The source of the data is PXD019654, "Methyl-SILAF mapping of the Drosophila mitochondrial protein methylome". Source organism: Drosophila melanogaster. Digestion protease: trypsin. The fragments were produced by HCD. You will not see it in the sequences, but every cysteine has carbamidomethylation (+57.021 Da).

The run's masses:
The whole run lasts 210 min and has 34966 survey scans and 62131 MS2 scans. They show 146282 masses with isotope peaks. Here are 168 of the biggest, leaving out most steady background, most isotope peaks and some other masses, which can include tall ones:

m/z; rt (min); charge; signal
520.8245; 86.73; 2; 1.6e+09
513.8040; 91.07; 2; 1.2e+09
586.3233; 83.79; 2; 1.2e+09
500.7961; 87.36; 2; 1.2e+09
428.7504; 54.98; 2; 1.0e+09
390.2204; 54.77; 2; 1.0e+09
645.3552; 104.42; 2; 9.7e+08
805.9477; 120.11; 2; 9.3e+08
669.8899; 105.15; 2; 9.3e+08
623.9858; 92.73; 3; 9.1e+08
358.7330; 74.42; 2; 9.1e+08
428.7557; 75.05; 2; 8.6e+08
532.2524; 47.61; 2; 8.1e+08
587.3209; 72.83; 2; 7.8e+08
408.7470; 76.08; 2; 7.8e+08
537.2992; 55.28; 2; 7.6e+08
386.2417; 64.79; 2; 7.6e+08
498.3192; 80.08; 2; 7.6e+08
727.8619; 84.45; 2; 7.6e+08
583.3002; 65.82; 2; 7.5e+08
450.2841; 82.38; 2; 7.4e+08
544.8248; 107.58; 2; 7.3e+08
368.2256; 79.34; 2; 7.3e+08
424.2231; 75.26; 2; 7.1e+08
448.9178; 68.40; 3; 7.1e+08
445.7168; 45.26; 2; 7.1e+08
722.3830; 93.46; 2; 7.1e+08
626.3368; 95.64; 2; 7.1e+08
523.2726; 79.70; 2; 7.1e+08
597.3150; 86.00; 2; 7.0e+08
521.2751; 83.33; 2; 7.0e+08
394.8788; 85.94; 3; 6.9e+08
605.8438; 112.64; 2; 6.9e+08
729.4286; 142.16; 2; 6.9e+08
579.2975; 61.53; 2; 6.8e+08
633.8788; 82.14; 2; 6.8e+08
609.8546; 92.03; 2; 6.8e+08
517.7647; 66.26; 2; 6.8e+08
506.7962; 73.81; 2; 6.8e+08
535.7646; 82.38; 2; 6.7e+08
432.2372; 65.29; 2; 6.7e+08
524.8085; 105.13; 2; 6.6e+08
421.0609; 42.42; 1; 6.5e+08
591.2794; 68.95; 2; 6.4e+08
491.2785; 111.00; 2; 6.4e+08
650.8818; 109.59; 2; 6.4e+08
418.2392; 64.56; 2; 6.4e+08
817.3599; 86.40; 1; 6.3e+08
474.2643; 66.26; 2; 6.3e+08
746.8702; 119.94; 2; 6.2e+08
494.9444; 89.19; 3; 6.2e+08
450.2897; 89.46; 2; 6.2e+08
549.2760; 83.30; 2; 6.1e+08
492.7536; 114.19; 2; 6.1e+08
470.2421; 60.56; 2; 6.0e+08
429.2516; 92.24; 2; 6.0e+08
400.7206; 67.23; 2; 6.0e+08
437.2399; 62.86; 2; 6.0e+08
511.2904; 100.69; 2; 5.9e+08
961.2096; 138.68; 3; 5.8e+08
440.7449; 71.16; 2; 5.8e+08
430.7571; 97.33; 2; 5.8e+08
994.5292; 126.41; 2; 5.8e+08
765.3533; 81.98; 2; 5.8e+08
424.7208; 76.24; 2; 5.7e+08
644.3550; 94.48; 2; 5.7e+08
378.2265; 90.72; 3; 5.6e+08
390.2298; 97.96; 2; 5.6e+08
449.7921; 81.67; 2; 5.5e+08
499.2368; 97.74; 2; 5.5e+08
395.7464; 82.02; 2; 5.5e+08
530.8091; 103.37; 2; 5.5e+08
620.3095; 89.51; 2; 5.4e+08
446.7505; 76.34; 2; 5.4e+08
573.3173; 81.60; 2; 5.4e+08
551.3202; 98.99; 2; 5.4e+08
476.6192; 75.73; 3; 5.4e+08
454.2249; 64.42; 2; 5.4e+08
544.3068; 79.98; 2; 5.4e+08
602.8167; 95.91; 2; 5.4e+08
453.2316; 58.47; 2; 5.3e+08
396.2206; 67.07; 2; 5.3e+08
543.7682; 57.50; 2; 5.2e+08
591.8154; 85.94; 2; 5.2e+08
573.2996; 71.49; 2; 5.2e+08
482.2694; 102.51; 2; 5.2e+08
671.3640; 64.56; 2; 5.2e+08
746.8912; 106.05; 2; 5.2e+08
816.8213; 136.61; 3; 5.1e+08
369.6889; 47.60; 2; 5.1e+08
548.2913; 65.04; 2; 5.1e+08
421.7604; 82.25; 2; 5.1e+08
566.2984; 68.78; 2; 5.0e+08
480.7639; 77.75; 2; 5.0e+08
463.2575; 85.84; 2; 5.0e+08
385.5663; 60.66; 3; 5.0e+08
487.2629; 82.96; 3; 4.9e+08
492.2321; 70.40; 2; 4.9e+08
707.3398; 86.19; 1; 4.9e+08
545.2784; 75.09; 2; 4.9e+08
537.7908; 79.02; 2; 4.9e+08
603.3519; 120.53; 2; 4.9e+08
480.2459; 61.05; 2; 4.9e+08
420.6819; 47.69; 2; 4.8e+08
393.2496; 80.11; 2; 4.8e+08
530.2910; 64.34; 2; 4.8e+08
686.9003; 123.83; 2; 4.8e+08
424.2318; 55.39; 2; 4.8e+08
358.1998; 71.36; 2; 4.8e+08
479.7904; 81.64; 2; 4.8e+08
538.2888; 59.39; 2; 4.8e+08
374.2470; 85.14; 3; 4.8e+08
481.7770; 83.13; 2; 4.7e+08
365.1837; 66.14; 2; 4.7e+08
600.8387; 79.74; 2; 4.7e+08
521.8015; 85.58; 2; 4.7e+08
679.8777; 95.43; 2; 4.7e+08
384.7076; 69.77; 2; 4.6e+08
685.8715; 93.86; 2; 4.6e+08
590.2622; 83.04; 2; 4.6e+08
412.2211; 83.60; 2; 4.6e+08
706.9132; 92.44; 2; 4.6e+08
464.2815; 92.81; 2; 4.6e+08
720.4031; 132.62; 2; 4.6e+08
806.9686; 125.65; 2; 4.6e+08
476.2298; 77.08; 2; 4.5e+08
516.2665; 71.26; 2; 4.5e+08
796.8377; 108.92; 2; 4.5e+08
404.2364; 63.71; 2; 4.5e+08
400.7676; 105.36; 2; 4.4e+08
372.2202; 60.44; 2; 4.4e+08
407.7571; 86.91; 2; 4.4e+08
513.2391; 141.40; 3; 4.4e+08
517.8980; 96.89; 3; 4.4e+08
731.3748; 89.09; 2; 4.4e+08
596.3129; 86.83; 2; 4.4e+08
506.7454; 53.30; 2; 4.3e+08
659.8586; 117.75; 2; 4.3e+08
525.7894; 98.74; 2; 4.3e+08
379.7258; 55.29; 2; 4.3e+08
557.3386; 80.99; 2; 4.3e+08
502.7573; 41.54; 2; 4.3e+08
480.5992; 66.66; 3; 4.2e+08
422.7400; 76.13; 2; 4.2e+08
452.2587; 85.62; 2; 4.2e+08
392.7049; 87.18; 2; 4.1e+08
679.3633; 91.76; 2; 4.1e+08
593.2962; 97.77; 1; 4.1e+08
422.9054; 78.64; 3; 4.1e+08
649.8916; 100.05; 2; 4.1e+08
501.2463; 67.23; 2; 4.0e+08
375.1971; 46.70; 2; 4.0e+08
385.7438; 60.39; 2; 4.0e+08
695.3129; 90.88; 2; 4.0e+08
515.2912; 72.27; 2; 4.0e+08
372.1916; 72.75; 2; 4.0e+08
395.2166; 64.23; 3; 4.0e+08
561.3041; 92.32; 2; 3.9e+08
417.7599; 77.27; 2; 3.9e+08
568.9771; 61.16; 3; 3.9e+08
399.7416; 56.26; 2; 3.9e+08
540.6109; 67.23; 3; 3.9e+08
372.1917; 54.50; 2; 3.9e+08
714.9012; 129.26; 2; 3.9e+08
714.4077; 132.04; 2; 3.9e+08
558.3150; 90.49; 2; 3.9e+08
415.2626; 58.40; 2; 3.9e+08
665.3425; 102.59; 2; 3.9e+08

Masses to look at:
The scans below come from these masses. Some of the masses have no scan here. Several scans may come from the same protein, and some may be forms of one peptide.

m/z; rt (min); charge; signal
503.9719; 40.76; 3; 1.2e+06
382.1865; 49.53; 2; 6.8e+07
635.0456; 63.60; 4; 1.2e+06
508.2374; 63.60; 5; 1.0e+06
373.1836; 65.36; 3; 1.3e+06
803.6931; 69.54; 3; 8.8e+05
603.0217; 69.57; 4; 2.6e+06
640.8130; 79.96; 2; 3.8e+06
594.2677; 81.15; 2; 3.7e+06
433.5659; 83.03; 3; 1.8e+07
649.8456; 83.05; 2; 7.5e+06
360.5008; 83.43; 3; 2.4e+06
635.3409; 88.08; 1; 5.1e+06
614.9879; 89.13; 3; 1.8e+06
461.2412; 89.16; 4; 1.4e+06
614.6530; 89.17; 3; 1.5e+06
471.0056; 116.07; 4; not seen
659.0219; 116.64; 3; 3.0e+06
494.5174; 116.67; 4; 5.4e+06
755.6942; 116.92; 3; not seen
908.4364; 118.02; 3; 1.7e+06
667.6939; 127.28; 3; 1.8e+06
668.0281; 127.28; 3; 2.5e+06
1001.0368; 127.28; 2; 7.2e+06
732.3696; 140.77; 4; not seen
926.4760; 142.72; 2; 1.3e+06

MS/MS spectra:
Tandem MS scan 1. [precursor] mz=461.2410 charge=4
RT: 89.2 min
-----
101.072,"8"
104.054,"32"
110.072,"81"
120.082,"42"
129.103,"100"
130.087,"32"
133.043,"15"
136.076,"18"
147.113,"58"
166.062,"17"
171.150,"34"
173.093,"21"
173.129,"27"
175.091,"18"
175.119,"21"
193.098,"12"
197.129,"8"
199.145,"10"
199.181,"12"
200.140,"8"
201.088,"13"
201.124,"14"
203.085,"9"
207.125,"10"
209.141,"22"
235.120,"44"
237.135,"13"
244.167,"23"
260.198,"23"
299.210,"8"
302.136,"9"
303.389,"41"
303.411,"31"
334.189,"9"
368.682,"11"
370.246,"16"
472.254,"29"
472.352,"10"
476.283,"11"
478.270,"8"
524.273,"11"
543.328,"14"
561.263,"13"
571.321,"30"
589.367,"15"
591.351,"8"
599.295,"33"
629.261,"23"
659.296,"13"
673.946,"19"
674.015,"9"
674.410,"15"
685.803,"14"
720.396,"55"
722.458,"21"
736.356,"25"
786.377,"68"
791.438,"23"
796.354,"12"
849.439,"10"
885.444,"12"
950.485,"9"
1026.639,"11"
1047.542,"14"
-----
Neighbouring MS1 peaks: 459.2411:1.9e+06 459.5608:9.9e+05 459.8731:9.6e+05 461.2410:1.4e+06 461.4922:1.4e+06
Assigned peaks:
147.113,y1 +K
260.198,y2 +I
472.352,y4 +VL
674.410,y6 +SD
685.803,b11^2
129.103,y1-H2O
130.087,y1-NH3
110.072,imm H
133.043,imm C(cam)
Likeliest peptide: ICNRLDHCVSDVLIK
Match confidence: 0.90
From: MICOS complex subunit MIC10 (Mic10b, Q8SY69)

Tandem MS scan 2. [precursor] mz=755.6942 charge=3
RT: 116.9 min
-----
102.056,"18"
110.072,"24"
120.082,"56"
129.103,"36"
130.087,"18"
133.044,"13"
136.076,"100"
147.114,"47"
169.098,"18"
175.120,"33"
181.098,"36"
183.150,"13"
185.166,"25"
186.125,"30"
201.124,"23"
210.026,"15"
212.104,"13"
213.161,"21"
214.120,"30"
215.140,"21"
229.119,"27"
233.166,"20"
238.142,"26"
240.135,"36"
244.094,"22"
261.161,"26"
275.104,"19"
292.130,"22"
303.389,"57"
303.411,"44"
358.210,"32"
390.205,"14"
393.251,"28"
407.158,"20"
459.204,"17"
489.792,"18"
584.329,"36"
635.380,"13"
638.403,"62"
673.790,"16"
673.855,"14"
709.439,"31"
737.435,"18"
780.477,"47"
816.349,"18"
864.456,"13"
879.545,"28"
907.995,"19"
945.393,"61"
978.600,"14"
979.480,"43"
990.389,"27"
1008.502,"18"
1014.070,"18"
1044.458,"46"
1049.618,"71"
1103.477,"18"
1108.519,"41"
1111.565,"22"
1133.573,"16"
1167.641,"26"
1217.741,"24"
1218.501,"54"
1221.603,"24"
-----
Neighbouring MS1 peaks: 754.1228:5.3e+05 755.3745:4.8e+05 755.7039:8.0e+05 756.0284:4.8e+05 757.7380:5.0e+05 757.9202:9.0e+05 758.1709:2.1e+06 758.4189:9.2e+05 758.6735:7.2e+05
Assigned peaks:
147.114,y1 +K
393.251,y3 +FV
635.380,y5 +EI
864.456,y7 +ND
979.480,y8 +D
1108.519,y9 +E
1221.603,y10 +L
201.124,b2 +SL
816.349,b7
945.393,b8 +E
1044.458,b9 +V
129.103,y1-H2O
130.087,y1-NH3
240.135,b3-H2O
390.205,int EIF
102.056,imm E
110.072,imm H
120.082,imm F
133.044,imm C(cam)
Likeliest peptide: SLGHFCNEVLEDNDEIFVK
Match confidence: 0.99
From: Protein seele (sel, Q7JXF7)

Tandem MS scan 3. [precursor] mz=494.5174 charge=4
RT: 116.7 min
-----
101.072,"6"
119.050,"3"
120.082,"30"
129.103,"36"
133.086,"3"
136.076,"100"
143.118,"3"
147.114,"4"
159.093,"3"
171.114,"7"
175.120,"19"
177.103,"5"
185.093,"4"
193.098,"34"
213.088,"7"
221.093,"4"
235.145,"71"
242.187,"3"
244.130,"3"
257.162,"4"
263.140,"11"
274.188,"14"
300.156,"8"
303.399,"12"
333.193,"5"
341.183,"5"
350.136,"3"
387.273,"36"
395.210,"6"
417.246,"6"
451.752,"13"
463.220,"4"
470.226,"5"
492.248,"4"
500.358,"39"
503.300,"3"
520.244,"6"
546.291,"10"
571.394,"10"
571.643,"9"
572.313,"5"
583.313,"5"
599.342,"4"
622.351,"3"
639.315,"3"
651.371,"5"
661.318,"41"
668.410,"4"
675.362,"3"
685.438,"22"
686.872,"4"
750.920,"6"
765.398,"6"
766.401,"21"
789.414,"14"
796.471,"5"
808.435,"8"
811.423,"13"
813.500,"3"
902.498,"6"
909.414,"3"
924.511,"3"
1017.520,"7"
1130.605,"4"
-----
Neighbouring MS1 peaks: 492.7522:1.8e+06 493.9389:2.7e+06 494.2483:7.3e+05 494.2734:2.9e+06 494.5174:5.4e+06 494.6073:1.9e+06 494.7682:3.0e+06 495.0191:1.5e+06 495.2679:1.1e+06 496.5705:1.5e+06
Assigned peaks:
175.120,y1 +R
417.246,y3 +LE
546.291,y4 +E
661.318,y5 +D
789.414,y6 +K
395.210,y6^2
902.498,y7 +L
451.752,y7^2
1017.520,y8 +D
1130.605,y9 +L
622.351,y10^2 +L
686.872,y11^2 +E
750.920,y12^2 +K
808.435,y13^2 +D
571.643,y14^3 +P
263.140,b2 +YV
235.145,a2
185.093,int PD-CO
213.088,int PD
242.187,int LK
244.130,int DK
341.183,int PDK
470.226,int PDKE
583.313,int PDKEL
136.076,imm Y
Likeliest peptide: YVPDKELLDLKDELER
Match confidence: 0.99
From: Mitochondrial ribosomal protein L48, isoform A (mRpL48, Q9VQ35)
Looks chimeric with: LGEYGFQNALIVR (3+, m/z 493.94): b2 171.114, y2 274.188, b3 300.156, y3 387.273, b4 463.220, y4 500.358, b5 520.244, y5 571.394, y6 685.438, y7 813.500, b8 909.414

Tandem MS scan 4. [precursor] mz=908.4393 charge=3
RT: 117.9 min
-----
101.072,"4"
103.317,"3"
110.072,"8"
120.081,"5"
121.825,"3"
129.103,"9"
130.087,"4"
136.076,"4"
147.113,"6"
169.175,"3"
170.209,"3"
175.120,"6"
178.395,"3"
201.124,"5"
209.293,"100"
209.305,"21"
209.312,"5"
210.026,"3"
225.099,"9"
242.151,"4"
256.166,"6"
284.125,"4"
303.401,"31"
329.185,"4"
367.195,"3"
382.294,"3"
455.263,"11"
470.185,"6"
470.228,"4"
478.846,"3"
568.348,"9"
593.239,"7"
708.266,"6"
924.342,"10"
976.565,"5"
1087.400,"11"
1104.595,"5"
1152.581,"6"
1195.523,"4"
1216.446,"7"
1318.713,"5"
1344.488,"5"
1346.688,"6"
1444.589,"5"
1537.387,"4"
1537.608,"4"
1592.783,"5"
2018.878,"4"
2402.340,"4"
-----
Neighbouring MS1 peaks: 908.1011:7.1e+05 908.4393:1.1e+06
Assigned peaks:
175.120,y1 +R
593.239,y4 +CEE
708.266,y5 +D
924.342,y7 +TD
1087.400,y8 +Y
1216.446,y9 +E
455.263,b5
568.348,b6 +L
367.195,b4-NH3
256.166,int AAL
284.125,int PEG
329.185,int SLQ
470.228,int PEGVS
101.072,imm Q
136.076,imm Y
Likeliest peptide: LAQAALPEGVSLQVQEYTDDCEER with an M+2 precursor
Match confidence: 0.90
From: Mitochondrial ribosomal protein L48, isoform A (mRpL48, Q9VQ35)

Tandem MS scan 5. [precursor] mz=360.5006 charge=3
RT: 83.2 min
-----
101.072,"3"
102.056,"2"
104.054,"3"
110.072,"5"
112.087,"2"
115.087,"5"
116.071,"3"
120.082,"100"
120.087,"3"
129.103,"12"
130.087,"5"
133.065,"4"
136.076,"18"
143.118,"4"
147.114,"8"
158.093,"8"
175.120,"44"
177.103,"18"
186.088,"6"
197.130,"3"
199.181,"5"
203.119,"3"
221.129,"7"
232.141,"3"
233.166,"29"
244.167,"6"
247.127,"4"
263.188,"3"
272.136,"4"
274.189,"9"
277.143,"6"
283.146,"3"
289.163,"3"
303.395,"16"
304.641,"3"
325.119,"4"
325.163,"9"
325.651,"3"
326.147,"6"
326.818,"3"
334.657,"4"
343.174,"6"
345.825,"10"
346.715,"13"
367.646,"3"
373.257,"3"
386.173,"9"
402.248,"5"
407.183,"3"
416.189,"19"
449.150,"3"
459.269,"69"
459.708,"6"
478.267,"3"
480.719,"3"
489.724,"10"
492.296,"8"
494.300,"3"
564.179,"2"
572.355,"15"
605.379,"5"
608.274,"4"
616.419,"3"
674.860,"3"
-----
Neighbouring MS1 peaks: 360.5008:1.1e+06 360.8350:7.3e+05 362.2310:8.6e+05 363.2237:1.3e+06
Assigned peaks: no assignments
Likeliest peptide: none found

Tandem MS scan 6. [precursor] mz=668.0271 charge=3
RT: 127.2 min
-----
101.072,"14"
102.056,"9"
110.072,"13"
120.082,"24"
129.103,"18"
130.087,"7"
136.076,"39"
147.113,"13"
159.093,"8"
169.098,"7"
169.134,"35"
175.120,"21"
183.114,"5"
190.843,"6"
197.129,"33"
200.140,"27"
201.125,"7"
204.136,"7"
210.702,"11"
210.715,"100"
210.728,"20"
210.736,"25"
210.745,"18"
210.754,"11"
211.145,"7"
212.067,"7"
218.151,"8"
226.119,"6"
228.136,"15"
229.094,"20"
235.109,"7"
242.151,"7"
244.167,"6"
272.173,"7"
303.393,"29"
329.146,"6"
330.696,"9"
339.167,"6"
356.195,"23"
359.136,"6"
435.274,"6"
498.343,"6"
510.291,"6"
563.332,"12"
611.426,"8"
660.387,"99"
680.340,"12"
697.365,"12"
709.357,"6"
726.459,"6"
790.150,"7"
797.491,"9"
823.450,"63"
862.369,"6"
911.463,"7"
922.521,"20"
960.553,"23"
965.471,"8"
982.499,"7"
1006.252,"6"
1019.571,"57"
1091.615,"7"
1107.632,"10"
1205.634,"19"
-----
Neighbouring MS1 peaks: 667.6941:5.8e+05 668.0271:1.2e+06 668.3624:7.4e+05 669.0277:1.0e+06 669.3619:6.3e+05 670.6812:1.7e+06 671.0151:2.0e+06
Assigned peaks:
175.120,y1 +R
435.274,y3 +FL
563.332,y4 +Q
660.387,y5 +P
330.696,y5^2
823.450,y6 +Y
922.521,y7 +V
1019.571,y8 +P
510.291,y8^2
1205.634,y10 +DA
228.136,b2 +NL
356.195,b3 +Q
697.365,b6 +LNN
911.463,b8 +VD
982.499,b9 +A
339.167,b3-NH3
680.340,b6-NH3
965.471,b9-NH3
200.140,a2
169.098,int AP
169.134,int PV-CO
197.129,int PV
226.119,int PQ
229.094,int NN
242.151,int LQ
329.146,int NVD
101.072,imm Q
120.082,imm F
136.076,imm Y
Likeliest peptide: NLQLNNVDAPVYPQFLR with an M+1 precursor
Match confidence: 0.99
From: Mitochondrial ribosomal protein L48, isoform A (mRpL48, Q9VQ35)

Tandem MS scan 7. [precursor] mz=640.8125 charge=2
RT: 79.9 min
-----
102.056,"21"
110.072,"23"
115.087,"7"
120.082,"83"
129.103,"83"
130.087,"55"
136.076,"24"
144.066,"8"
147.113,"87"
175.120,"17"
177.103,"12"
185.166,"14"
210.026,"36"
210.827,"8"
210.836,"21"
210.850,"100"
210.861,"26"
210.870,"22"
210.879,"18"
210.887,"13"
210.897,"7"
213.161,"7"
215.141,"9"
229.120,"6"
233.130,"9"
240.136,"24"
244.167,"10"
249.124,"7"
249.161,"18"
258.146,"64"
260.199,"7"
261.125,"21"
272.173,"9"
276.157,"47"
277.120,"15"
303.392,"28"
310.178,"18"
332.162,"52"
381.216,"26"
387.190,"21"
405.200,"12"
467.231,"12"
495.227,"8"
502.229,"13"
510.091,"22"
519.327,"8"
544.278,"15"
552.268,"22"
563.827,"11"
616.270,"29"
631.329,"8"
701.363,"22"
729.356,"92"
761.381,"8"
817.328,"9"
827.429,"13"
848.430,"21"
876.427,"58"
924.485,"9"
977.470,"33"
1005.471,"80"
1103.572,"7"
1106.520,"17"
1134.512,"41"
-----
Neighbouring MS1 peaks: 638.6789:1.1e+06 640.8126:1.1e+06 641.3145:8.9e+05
Assigned peaks:
147.113,y1 +K
276.157,y2 +E
405.200,y3 +E
552.268,y4 +F
144.066,b1 +[Acetyl]-T
502.229,b4 +SRD
616.270,b5 +N
729.356,b6 +I
876.427,b7 +F
1005.471,b8 +E
1134.512,b9 +E
129.103,y1-H2O
130.087,y1-NH3
258.146,y2-H2O
387.190,y3-H2O
761.381,y6-H2O
701.363,a6
848.430,a7
977.470,a8
1106.520,a9
249.124,int FE-CO
277.120,int FE
102.056,imm E
120.082,imm F
Likeliest peptide: [Acetyl]-TSRDNIFEEK
Match confidence: 0.99
From: MICOS complex subunit MIC10 (Mic10b, Q8SY69)

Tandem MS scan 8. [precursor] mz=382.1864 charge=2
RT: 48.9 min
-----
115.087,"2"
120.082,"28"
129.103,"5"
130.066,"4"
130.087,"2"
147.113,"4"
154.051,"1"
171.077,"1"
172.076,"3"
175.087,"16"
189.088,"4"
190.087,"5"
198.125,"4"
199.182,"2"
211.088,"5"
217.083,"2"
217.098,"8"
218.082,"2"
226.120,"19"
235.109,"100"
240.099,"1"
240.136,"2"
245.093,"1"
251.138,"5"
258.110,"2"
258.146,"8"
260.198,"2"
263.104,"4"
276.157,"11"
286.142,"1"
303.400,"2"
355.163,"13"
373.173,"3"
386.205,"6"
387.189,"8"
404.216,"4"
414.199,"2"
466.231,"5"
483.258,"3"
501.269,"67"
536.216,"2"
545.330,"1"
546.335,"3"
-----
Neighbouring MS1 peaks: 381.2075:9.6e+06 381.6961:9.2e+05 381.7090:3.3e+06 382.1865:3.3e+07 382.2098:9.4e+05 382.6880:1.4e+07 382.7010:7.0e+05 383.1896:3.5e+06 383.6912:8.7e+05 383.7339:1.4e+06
Assigned peaks: no assignments
Likeliest peptide: no confident match

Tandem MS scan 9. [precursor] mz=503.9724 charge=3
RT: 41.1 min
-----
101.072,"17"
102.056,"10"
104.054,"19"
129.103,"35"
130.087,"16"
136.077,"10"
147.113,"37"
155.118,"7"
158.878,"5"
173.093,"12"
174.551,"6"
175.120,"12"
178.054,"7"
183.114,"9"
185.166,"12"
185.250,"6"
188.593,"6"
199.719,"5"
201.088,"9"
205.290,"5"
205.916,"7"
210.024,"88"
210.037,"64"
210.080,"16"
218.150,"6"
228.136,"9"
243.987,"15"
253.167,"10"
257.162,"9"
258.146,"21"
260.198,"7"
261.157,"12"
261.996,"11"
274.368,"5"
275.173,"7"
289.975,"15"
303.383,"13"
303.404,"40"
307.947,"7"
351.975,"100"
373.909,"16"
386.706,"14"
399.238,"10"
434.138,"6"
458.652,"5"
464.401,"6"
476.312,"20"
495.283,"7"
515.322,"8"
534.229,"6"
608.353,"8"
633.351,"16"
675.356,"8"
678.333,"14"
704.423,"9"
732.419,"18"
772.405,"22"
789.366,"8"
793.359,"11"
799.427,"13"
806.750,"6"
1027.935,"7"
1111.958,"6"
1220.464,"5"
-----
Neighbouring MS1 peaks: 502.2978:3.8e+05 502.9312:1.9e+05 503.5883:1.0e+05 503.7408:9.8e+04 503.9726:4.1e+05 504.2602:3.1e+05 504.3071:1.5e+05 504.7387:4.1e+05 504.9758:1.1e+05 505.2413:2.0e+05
Assigned peaks: no assignments
Likeliest peptide: not identified

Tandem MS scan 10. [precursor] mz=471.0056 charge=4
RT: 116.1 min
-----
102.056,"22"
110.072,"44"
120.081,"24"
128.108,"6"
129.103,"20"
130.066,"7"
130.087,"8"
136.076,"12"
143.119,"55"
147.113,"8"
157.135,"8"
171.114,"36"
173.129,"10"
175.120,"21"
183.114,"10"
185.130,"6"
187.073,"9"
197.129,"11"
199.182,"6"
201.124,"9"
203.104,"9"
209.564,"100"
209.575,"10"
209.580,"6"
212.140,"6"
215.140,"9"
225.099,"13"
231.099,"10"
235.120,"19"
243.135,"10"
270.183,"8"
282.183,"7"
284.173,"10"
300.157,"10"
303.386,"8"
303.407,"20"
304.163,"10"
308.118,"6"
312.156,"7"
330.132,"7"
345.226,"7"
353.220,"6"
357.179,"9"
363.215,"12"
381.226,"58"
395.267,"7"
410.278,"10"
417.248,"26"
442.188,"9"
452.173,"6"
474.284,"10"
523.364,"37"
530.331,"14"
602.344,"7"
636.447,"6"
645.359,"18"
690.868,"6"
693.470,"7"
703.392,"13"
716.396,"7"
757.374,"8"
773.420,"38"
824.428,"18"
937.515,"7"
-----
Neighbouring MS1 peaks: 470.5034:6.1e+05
Assigned peaks:
147.113,y1 +K
284.173,y2 +H
381.226,y3 +P
824.428,y7
937.515,y8 +I
171.114,b2 +AV
270.183,b3 +V
129.103,y1-H2O
130.087,y1-NH3
363.215,y3-H2O
353.220,b4-H2O
143.119,a2
330.132,int EEA
102.056,imm E
110.072,imm H
Likeliest peptide: AVVTELEEAIAKEDPHK with an M+2 precursor
Match confidence: 0.90
From: Protein seele (sel, Q7JXF7)

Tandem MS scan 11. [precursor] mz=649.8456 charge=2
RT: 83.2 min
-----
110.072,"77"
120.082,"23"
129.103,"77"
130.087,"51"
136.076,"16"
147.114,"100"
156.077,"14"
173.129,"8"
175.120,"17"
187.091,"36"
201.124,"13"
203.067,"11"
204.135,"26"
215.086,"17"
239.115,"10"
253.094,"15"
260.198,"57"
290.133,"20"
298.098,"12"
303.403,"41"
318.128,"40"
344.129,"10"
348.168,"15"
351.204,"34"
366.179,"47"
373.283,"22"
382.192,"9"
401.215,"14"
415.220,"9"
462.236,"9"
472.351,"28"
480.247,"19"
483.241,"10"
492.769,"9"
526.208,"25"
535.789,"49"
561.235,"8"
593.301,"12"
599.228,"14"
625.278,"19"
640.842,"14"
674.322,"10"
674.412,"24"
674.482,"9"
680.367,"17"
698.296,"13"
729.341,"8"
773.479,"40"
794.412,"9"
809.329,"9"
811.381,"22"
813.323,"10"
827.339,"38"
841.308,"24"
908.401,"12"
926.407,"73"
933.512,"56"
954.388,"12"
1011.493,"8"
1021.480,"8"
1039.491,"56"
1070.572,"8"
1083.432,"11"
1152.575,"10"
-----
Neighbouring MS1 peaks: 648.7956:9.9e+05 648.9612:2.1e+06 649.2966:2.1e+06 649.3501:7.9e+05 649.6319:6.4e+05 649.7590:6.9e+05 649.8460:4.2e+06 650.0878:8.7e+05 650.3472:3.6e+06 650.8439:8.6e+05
Compared with scan 1, the neutral mass is about 543.26 Da lighter. The peaks in common include scan 1's y1, y2, y4 and y6.
Assigned peaks:
147.114,y1 +K
260.198,y2 +I
373.283,y3 +L
472.351,y4 +V
674.412,y6 +SD
773.479,y7 +V
933.512,y8 +C
1070.572,y9 +H
535.789,y9^2
593.301,y10^2 +D
366.179,b3 +LDH
526.208,b4 +C
625.278,b5 +V
827.339,b7 +SD
926.407,b8 +V
1039.491,b9 +L
1152.575,b10 +I
129.103,y1-H2O
130.087,y1-NH3
348.168,b3-H2O
809.329,b7-H2O
908.401,b8-H2O
1021.480,b9-H2O
201.124,a2
1011.493,a9
640.842,precursor-H2O^2
203.067,int SD
253.094,int DH
298.098,int HC
415.220,int SDVL
110.072,imm H
Likeliest peptide: LDHCVSDVLIK
Match confidence: 0.99
From: MICOS complex subunit MIC10 (Mic10b, Q8SY69)
Looks chimeric with: LMHTYTSDDSNSIEFGK (3+, m/z 648.96): y2 204.135, y3 351.204, b3 382.192, y4 480.247, b4 483.241, y6 680.367, y7 794.412

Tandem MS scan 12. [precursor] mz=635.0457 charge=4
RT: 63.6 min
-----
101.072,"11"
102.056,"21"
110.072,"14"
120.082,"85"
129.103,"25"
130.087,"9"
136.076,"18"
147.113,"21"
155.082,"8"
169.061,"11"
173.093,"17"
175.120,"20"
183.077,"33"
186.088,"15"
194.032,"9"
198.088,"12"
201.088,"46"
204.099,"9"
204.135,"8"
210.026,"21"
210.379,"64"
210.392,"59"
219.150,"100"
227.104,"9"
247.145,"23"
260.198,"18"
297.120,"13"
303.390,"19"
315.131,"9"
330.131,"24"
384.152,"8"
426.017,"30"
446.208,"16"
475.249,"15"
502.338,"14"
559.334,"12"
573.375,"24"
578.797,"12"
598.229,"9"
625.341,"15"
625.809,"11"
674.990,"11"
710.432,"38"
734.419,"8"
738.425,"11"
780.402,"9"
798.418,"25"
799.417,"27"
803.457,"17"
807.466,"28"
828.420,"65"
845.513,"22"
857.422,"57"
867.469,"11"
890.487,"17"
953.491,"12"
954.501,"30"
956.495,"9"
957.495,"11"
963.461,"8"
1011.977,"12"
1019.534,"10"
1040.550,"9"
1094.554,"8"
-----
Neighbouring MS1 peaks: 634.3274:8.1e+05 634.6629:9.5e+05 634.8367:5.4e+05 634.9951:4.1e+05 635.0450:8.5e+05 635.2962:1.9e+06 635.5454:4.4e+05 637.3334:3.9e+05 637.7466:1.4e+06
Assigned peaks:
147.113,y1 +K
559.334,y5
803.457,y7 +PF
890.487,y8 +S
1019.534,y9 +E
578.797,y10^2 +H
963.461,y16^2
1011.977,y17^2 +P
674.990,y17^3
201.088,b2 +[Acetyl]-SA
330.131,b3 +E
129.103,y1-H2O
130.087,y1-NH3
183.077,b2-H2O
102.056,a1
173.093,a2
297.120,int EAN-H2O
315.131,int EAN
110.072,imm H
120.082,imm F
Likeliest peptide: [Acetyl]-SAEANPEMDKEHHESPFAANRK
Match confidence: 0.90
From: Sulfhydryl oxidase (Alr, C0PVB3)

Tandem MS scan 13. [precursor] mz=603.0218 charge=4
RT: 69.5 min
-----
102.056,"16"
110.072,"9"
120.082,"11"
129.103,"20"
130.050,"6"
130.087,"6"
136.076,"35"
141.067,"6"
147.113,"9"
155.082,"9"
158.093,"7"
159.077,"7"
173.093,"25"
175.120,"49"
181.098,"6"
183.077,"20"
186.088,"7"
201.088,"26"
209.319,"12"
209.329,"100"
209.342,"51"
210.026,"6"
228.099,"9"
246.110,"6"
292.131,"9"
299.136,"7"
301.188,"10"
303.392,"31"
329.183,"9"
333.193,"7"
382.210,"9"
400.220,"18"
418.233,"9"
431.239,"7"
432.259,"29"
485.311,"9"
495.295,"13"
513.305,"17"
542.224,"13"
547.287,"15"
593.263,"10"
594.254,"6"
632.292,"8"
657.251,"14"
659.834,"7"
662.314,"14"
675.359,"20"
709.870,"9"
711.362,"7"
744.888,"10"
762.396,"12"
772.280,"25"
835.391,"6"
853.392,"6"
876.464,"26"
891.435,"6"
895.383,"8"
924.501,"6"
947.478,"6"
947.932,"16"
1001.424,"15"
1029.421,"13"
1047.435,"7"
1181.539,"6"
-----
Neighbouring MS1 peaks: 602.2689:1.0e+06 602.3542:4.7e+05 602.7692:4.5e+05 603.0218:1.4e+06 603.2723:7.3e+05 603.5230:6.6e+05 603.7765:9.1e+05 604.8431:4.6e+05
Compared with scan 12, the neutral mass is about 128.10 Da lighter. Shared peaks include that scan's b2. Shifted by that mass, divided by the ion's charge: that scan's y5 to 431.239 (y4 here), y7 to 675.359 (y6 here), y8 to 762.396 (y7 here), y9 to 891.435 (y8 here), y17^2 to 947.932 (y16^2 here).
Assigned peaks:
175.120,y1 +R
431.239,y4 +AAN
675.359,y6 +PF
762.396,y7 +S
891.435,y8 +E
947.932,y16^2
632.292,y16^3
130.050,b1 +[Acetyl]-S
201.088,b2 +A
158.093,y1-NH3
183.077,b2-H2O
594.254,b6-H2O
102.056,a1
173.093,a2
110.072,imm H
120.082,imm F
Likeliest peptide: [Acetyl]-SAEANPEMDKEHHESPFAANR
Match confidence: 0.90
From: Sulfhydryl oxidase (Alr, C0PVB3)

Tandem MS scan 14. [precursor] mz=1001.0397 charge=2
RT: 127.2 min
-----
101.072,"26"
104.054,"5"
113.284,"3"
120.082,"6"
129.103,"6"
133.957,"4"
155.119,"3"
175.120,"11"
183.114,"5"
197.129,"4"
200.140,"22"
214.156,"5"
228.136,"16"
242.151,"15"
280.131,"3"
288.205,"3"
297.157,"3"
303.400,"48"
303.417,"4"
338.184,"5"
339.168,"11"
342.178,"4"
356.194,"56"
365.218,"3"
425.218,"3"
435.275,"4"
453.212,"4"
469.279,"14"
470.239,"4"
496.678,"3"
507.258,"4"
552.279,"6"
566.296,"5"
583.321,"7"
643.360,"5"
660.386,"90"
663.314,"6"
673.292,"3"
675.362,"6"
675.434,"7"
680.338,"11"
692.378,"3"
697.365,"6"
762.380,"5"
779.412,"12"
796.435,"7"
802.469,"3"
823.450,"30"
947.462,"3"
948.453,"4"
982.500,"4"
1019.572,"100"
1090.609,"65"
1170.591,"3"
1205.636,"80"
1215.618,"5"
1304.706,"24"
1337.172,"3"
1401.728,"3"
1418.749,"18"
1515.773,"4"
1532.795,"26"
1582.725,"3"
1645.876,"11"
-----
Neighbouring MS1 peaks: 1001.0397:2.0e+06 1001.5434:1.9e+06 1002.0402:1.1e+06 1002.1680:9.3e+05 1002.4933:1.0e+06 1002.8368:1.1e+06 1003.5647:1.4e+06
Assigned peaks:
175.120,y1 +R
288.205,y2 +L
435.275,y3 +F
660.386,y5 +PQ
823.450,y6 +Y
1019.572,y8 +PV
1090.609,y9 +A
1205.636,y10 +D
1304.706,y11 +V
1418.749,y12 +N
1532.795,y13 +N
1645.876,y14 +L
228.136,b2 +NL
356.194,b3 +Q
469.279,b4 +L
583.321,b5 +N
697.365,b6 +N
796.435,b7 +V
982.500,b9 +DA
643.360,y5-NH3
1401.728,y12-NH3
1515.773,y13-NH3
338.184,b3-H2O
339.168,b3-NH3
566.296,b5-NH3
680.338,b6-NH3
779.412,b7-NH3
200.140,a2
197.129,int PV
214.156,int LQ-CO
242.151,int LQ
342.178,int LNN
470.239,int QLNN
101.072,imm Q
120.082,imm F
Likeliest peptide: NLQLNNVDAPVYPQFLR
Match confidence: 0.99
From: Mitochondrial ribosomal protein L48, isoform A (mRpL48, Q9VQ35)

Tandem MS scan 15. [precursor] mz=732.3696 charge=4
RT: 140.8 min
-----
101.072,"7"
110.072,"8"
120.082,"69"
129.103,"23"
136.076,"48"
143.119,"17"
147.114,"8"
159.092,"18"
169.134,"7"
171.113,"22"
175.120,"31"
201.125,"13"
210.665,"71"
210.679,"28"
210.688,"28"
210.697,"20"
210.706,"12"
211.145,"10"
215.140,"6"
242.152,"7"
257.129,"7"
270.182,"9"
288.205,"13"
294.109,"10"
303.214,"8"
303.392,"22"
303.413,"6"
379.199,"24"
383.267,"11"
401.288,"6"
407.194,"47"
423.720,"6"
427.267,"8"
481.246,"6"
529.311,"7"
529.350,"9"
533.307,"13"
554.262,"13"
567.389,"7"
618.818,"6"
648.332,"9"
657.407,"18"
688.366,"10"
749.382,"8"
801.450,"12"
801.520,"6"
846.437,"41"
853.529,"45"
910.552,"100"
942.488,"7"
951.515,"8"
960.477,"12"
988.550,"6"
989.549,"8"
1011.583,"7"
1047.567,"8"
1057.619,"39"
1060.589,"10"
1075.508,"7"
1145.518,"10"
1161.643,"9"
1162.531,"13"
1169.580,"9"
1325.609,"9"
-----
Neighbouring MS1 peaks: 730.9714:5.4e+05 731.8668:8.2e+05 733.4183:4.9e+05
Assigned peaks:
175.120,y1 +R
303.214,y2 +K
533.307,y4 +TE
648.332,y5 +D
749.382,y6 +T
846.437,y7 +P
423.720,y7^2
960.477,y8 +N
1075.508,y9 +D
1162.531,y10 +S
1325.609,y11 +Y
171.113,b2 +LG
1145.518,y10-NH3
1060.589,b10-H2O
1161.643,b11-H2O
143.119,a2
110.072,imm H
120.082,imm F
136.076,imm Y
159.092,imm W
Likeliest peptide: LGISTWGLLHTMAAFYSDNPTDTEKR with an M+2 precursor
Match confidence: 0.90
From: Sulfhydryl oxidase (Alr, C0PVB3)

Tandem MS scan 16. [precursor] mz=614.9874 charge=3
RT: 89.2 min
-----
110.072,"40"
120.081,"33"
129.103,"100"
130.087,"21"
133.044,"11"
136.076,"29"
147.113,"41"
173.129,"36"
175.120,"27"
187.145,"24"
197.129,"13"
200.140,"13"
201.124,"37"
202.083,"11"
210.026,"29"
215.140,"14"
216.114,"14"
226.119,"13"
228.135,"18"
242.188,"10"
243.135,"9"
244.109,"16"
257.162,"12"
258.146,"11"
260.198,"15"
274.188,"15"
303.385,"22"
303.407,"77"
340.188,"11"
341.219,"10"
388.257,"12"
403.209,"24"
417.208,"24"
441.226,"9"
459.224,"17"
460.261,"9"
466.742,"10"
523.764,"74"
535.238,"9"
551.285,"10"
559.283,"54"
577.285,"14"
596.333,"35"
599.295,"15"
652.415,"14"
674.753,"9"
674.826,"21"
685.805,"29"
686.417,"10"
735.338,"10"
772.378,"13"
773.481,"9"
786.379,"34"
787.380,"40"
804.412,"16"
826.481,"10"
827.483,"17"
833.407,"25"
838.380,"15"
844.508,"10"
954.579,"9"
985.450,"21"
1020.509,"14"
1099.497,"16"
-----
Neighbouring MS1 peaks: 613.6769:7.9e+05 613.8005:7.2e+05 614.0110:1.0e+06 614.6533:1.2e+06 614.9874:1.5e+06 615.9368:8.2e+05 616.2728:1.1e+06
Assigned peaks:
147.113,y1 +K
260.198,y2 +I
187.145,y3^2 +L
773.481,y7
772.378,b6
535.238,b8^2 +HC
685.805,b11^2 +VSD
735.338,b12^2 +V
129.103,y1-H2O
130.087,y1-NH3
242.188,y2-H2O
110.072,imm H
133.044,imm C(cam)
Likeliest peptide: ICNRLDHCVSDVLIK with an M+1 precursor
Match confidence: 0.90
From: MICOS complex subunit MIC10 (Mic10b, Q8SY69)

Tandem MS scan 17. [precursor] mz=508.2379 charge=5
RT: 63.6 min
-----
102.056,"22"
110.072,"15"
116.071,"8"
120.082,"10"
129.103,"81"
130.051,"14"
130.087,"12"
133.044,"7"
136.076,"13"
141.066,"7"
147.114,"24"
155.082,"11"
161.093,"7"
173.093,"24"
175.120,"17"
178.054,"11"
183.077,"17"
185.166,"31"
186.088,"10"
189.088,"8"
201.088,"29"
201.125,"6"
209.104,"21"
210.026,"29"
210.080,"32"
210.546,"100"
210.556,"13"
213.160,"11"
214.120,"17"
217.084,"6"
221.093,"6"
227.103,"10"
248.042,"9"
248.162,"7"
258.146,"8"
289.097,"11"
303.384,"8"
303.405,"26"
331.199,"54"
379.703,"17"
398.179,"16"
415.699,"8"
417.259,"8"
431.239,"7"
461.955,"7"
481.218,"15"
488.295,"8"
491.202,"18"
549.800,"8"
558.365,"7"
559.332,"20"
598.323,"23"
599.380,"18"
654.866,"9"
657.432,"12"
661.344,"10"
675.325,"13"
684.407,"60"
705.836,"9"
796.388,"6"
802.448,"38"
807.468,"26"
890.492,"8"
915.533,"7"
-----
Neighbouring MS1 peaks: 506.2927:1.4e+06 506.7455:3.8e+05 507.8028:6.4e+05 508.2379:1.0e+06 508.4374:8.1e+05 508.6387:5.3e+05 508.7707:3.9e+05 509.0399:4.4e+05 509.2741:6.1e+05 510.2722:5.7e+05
Same neutral mass as scan 12, in a different charge state and at about the same time. Shared peaks include that scan's b2, y1, y5 and y8.
Assigned peaks:
147.114,y1 +K
417.259,y3 +NR
488.295,y4 +A
559.332,y5 +A
890.492,y8 +SPF
130.051,b1 +[Acetyl]-S
201.088,b2 +A
129.103,y1-H2O
130.087,y1-NH3
183.077,b2-H2O
102.056,a1
173.093,a2
110.072,imm H
120.082,imm F
Likeliest peptide: [Acetyl]-SAEANPEMDKEHHESPFAANRK
Match confidence: 0.90
From: Sulfhydryl oxidase (Alr, C0PVB3)
Looks chimeric with: VLSLRDPSK (2+, m/z 507.80): b2 213.160, y3 331.199, b6 684.407, y7 802.448, y8 915.533

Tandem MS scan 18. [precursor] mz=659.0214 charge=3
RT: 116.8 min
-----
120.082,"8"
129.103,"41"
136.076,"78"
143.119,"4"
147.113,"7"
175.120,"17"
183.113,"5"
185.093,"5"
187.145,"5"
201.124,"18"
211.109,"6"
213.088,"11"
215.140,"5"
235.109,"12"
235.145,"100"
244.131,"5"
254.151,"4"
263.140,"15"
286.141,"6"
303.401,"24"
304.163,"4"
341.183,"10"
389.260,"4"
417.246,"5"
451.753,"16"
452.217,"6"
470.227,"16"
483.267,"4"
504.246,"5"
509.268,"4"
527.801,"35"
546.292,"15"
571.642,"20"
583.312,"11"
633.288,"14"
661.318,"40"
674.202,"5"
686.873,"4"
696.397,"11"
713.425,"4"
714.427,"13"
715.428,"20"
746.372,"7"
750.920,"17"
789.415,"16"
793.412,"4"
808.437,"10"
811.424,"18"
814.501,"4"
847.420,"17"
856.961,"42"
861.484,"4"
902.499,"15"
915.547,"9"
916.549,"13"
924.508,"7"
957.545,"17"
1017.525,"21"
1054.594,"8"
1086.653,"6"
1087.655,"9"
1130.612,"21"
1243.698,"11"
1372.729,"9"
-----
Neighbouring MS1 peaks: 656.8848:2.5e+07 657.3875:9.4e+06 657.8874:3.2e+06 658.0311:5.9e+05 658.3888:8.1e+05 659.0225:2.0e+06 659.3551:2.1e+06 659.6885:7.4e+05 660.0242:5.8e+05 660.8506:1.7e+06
Same neutral mass as scan 3, in a different charge state and at about the same time. Shared peaks include that scan's y7, y7^2, y8, y9, y11^2, y12^2, y13^2 and y14^3.
Assigned peaks:
175.120,y1 +R
304.163,y2 +E
417.246,y3 +L
546.292,y4 +E
661.318,y5 +D
789.415,y6 +K
902.499,y7 +L
451.753,y7^2
1017.525,y8 +D
509.268,y8^2
1130.612,y9 +L
1243.698,y10 +L
1372.729,y11 +E
686.873,y11^2
750.920,y12^2 +K
808.437,y13^2 +D
856.961,y14^2 +P
571.642,y14^3
263.140,b2 +YV
235.145,a2
185.093,int PD-CO
213.088,int PD
244.131,int DK
341.183,int PDK
470.227,int PDKE
583.312,int PDKEL
696.397,int PDKELL
136.076,imm Y
Likeliest peptide: YVPDKELLDLKDELER
Match confidence: 0.99
From: Mitochondrial ribosomal protein L48, isoform A (mRpL48, Q9VQ35)

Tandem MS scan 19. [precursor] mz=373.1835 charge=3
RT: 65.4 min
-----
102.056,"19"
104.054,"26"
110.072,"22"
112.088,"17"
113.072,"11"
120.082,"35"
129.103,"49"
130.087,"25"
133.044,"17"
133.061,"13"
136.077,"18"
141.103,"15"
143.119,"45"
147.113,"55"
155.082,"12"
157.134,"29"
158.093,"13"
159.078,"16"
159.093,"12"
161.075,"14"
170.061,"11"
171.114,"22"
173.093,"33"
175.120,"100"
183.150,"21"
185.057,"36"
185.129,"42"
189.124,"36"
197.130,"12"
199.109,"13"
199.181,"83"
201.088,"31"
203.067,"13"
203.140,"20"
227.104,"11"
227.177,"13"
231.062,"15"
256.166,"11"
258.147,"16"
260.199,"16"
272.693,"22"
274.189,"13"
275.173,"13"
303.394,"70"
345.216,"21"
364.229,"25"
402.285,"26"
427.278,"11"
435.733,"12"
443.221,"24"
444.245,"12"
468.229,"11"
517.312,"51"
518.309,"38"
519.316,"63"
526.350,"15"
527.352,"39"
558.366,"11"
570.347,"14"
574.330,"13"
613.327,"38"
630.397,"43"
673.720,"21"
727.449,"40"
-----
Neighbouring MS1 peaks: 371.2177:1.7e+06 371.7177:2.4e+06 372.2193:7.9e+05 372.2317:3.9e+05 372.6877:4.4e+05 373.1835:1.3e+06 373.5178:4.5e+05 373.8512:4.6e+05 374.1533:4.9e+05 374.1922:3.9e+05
Assigned peaks:
175.120,y1 +R
274.189,y2 +V
402.285,y3 +K
517.312,y4 +D
630.397,y5 +L
727.449,y6 +P
364.229,y6^2
444.245,y7^2 +C
231.062,b2 +DD
158.093,y1-NH3
435.733,y7-NH3^2
203.067,a2
112.088,imm R-NH3
133.044,imm C(cam)
Likeliest peptide: DDCPLDKVR
Match confidence: 0.99
From: Sulfhydryl oxidase (Alr, C0PVB3)

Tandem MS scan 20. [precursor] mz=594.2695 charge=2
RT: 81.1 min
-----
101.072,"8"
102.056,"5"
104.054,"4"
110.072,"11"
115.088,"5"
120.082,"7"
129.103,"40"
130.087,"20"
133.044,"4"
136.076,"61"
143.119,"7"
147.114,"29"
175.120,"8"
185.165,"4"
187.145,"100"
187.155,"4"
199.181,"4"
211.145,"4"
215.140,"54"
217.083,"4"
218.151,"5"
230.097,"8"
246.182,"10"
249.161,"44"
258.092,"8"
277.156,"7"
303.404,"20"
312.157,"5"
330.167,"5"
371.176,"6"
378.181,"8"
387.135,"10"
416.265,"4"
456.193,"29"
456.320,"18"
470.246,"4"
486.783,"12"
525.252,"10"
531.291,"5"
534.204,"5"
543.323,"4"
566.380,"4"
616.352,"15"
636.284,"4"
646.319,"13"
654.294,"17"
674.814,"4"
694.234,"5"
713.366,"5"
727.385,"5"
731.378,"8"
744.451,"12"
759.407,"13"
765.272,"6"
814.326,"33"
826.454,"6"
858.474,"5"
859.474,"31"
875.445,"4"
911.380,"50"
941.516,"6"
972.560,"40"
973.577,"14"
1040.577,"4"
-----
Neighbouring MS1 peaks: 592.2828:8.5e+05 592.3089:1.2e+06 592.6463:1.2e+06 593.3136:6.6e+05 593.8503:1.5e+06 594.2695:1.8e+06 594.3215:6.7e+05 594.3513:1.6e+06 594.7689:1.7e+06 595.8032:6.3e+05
Assigned peaks:
147.114,y1 +K
218.151,y2 +A
378.181,y3 +C
525.252,y4 +F
654.294,y5 +E
814.326,y6 +C
911.380,y7 +P
456.193,y7^2
277.156,b2 +LY
129.103,y1-H2O
130.087,y1-NH3
636.284,y5-H2O
249.161,a2
387.135,int PCE
534.204,int PCEF
694.234,int PCEFC
765.272,int PCEFCA
102.056,imm E
120.082,imm F
133.044,imm C(cam)
136.076,imm Y
Likeliest peptide: LYPCEFCAK
Match confidence: 0.99
From: Sulfhydryl oxidase (Alr, C0PVB3)
Looks chimeric with: TLLDKCPLVK (2+, m/z 593.85): b2 215.140, y2 246.182, y4 456.320, y5 616.352, b6 731.378, y6 744.451, y7 859.474, b8 941.516, y8 972.560

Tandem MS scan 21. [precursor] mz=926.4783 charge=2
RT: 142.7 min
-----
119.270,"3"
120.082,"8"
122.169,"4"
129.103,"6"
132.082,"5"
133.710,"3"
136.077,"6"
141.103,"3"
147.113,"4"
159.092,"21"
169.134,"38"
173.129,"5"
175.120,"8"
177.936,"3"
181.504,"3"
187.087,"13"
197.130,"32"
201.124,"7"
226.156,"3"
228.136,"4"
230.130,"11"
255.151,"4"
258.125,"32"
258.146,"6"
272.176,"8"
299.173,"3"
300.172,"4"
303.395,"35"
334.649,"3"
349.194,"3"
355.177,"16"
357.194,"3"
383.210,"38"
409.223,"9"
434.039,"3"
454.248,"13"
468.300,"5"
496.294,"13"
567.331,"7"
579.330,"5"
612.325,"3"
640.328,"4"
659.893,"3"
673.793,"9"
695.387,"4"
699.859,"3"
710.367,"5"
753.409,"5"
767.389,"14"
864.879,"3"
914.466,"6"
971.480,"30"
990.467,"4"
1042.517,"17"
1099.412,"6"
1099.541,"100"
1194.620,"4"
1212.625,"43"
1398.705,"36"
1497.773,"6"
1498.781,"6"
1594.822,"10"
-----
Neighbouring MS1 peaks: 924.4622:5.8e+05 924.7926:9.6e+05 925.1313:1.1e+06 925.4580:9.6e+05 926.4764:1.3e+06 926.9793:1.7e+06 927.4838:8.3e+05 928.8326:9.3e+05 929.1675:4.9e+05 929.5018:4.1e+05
Assigned peaks:
175.120,y1 +R
409.223,y3 +AY
579.330,y5 +GI
710.367,y6 +M
767.389,y7 +G
914.466,y8 +F
971.480,y9 +G
1042.517,y10 +A
1099.541,y11 +G
1212.625,y12 +L
1398.705,y13 +W
699.859,y13^2
1497.773,y14 +V
1594.822,y15 +P
258.125,b2 +AW
355.177,b3 +P
454.248,b4 +V
640.328,b5 +W
753.409,b6 +L
230.130,a2
169.134,int PV-CO
197.130,int PV
272.176,int WL-CO
299.173,int LGAG
300.172,int WL
357.194,int WLG
383.210,int WPV
496.294,int PVWL
120.082,imm F
136.077,imm Y
159.092,imm W
1498.781,y14 13C
Likeliest peptide: AWPVWLGAGFGMGIAYR
Match confidence: 0.99
From: MICOS complex subunit MIC10 (Mic10b, Q8SY69)

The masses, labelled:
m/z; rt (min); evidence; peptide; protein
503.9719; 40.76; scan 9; unassigned; -
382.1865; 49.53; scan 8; unassigned; -
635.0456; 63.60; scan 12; [Acetyl]-SAEANPEMDKEHHESPFAANRK; Alr
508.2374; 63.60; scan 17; [Acetyl]-SAEANPEMDKEHHESPFAANRK; Alr
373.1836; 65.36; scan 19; DDCPLDKVR; Alr
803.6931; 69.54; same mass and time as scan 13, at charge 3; [Acetyl]-SAEANPEMDKEHHESPFAANR; Alr
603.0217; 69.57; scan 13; [Acetyl]-SAEANPEMDKEHHESPFAANR; Alr
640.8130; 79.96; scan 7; [Acetyl]-TSRDNIFEEK; Mic10b
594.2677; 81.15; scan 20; LYPCEFCAK; Alr
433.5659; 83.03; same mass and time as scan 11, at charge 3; LDHCVSDVLIK; Mic10b
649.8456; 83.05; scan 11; LDHCVSDVLIK; Mic10b
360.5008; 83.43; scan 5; unassigned; -
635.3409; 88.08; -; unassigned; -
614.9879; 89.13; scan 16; ICNRLDHCVSDVLIK with an M+1 precursor; Mic10b
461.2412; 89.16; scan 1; ICNRLDHCVSDVLIK; Mic10b
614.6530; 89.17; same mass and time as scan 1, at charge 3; ICNRLDHCVSDVLIK; Mic10b
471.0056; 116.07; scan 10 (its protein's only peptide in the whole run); AVVTELEEAIAKEDPHK with an M+2 precursor; sel (rests on one peptide)
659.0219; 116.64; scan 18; YVPDKELLDLKDELER; mRpL48
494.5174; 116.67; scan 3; YVPDKELLDLKDELER; mRpL48
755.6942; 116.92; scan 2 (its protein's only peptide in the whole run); SLGHFCNEVLEDNDEIFVK; sel (rests on one peptide)
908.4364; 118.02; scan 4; LAQAALPEGVSLQVQEYTDDCEER with an M+2 precursor; mRpL48
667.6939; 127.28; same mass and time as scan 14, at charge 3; NLQLNNVDAPVYPQFLR; mRpL48
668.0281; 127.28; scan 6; NLQLNNVDAPVYPQFLR with an M+1 precursor; mRpL48
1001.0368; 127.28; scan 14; NLQLNNVDAPVYPQFLR; mRpL48
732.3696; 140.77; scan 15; LGISTWGLLHTMAAFYSDNPTDTEKR with an M+2 precursor; Alr
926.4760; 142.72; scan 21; AWPVWLGAGFGMGIAYR; Mic10b

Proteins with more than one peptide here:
- Scans 1, 7, 11, 16 and 21: 4 peptides of MICOS complex subunit MIC10 (Mic10b, Q8SY69). These scans cover residues 2-26 and 46-62 of its 72 residues.
- Scans 2 and 10: 2 peptides of Protein seele (sel, Q7JXF7). These scans cover residues 32-48 and 131-149 of its 189 residues.
- Scans 3, 4, 6, 14 and 18: 3 peptides of Mitochondrial ribosomal protein L48, isoform A (mRpL48, Q9VQ35). These scans cover residues 114-154 and 156-171 of its 181 residues.
- Scans 12, 13, 15, 17, 19 and 20: 5 peptides of Sulfhydryl oxidase (Alr, C0PVB3). These scans cover residues 75-96, 154-188 and 200-208 of its 266 residues.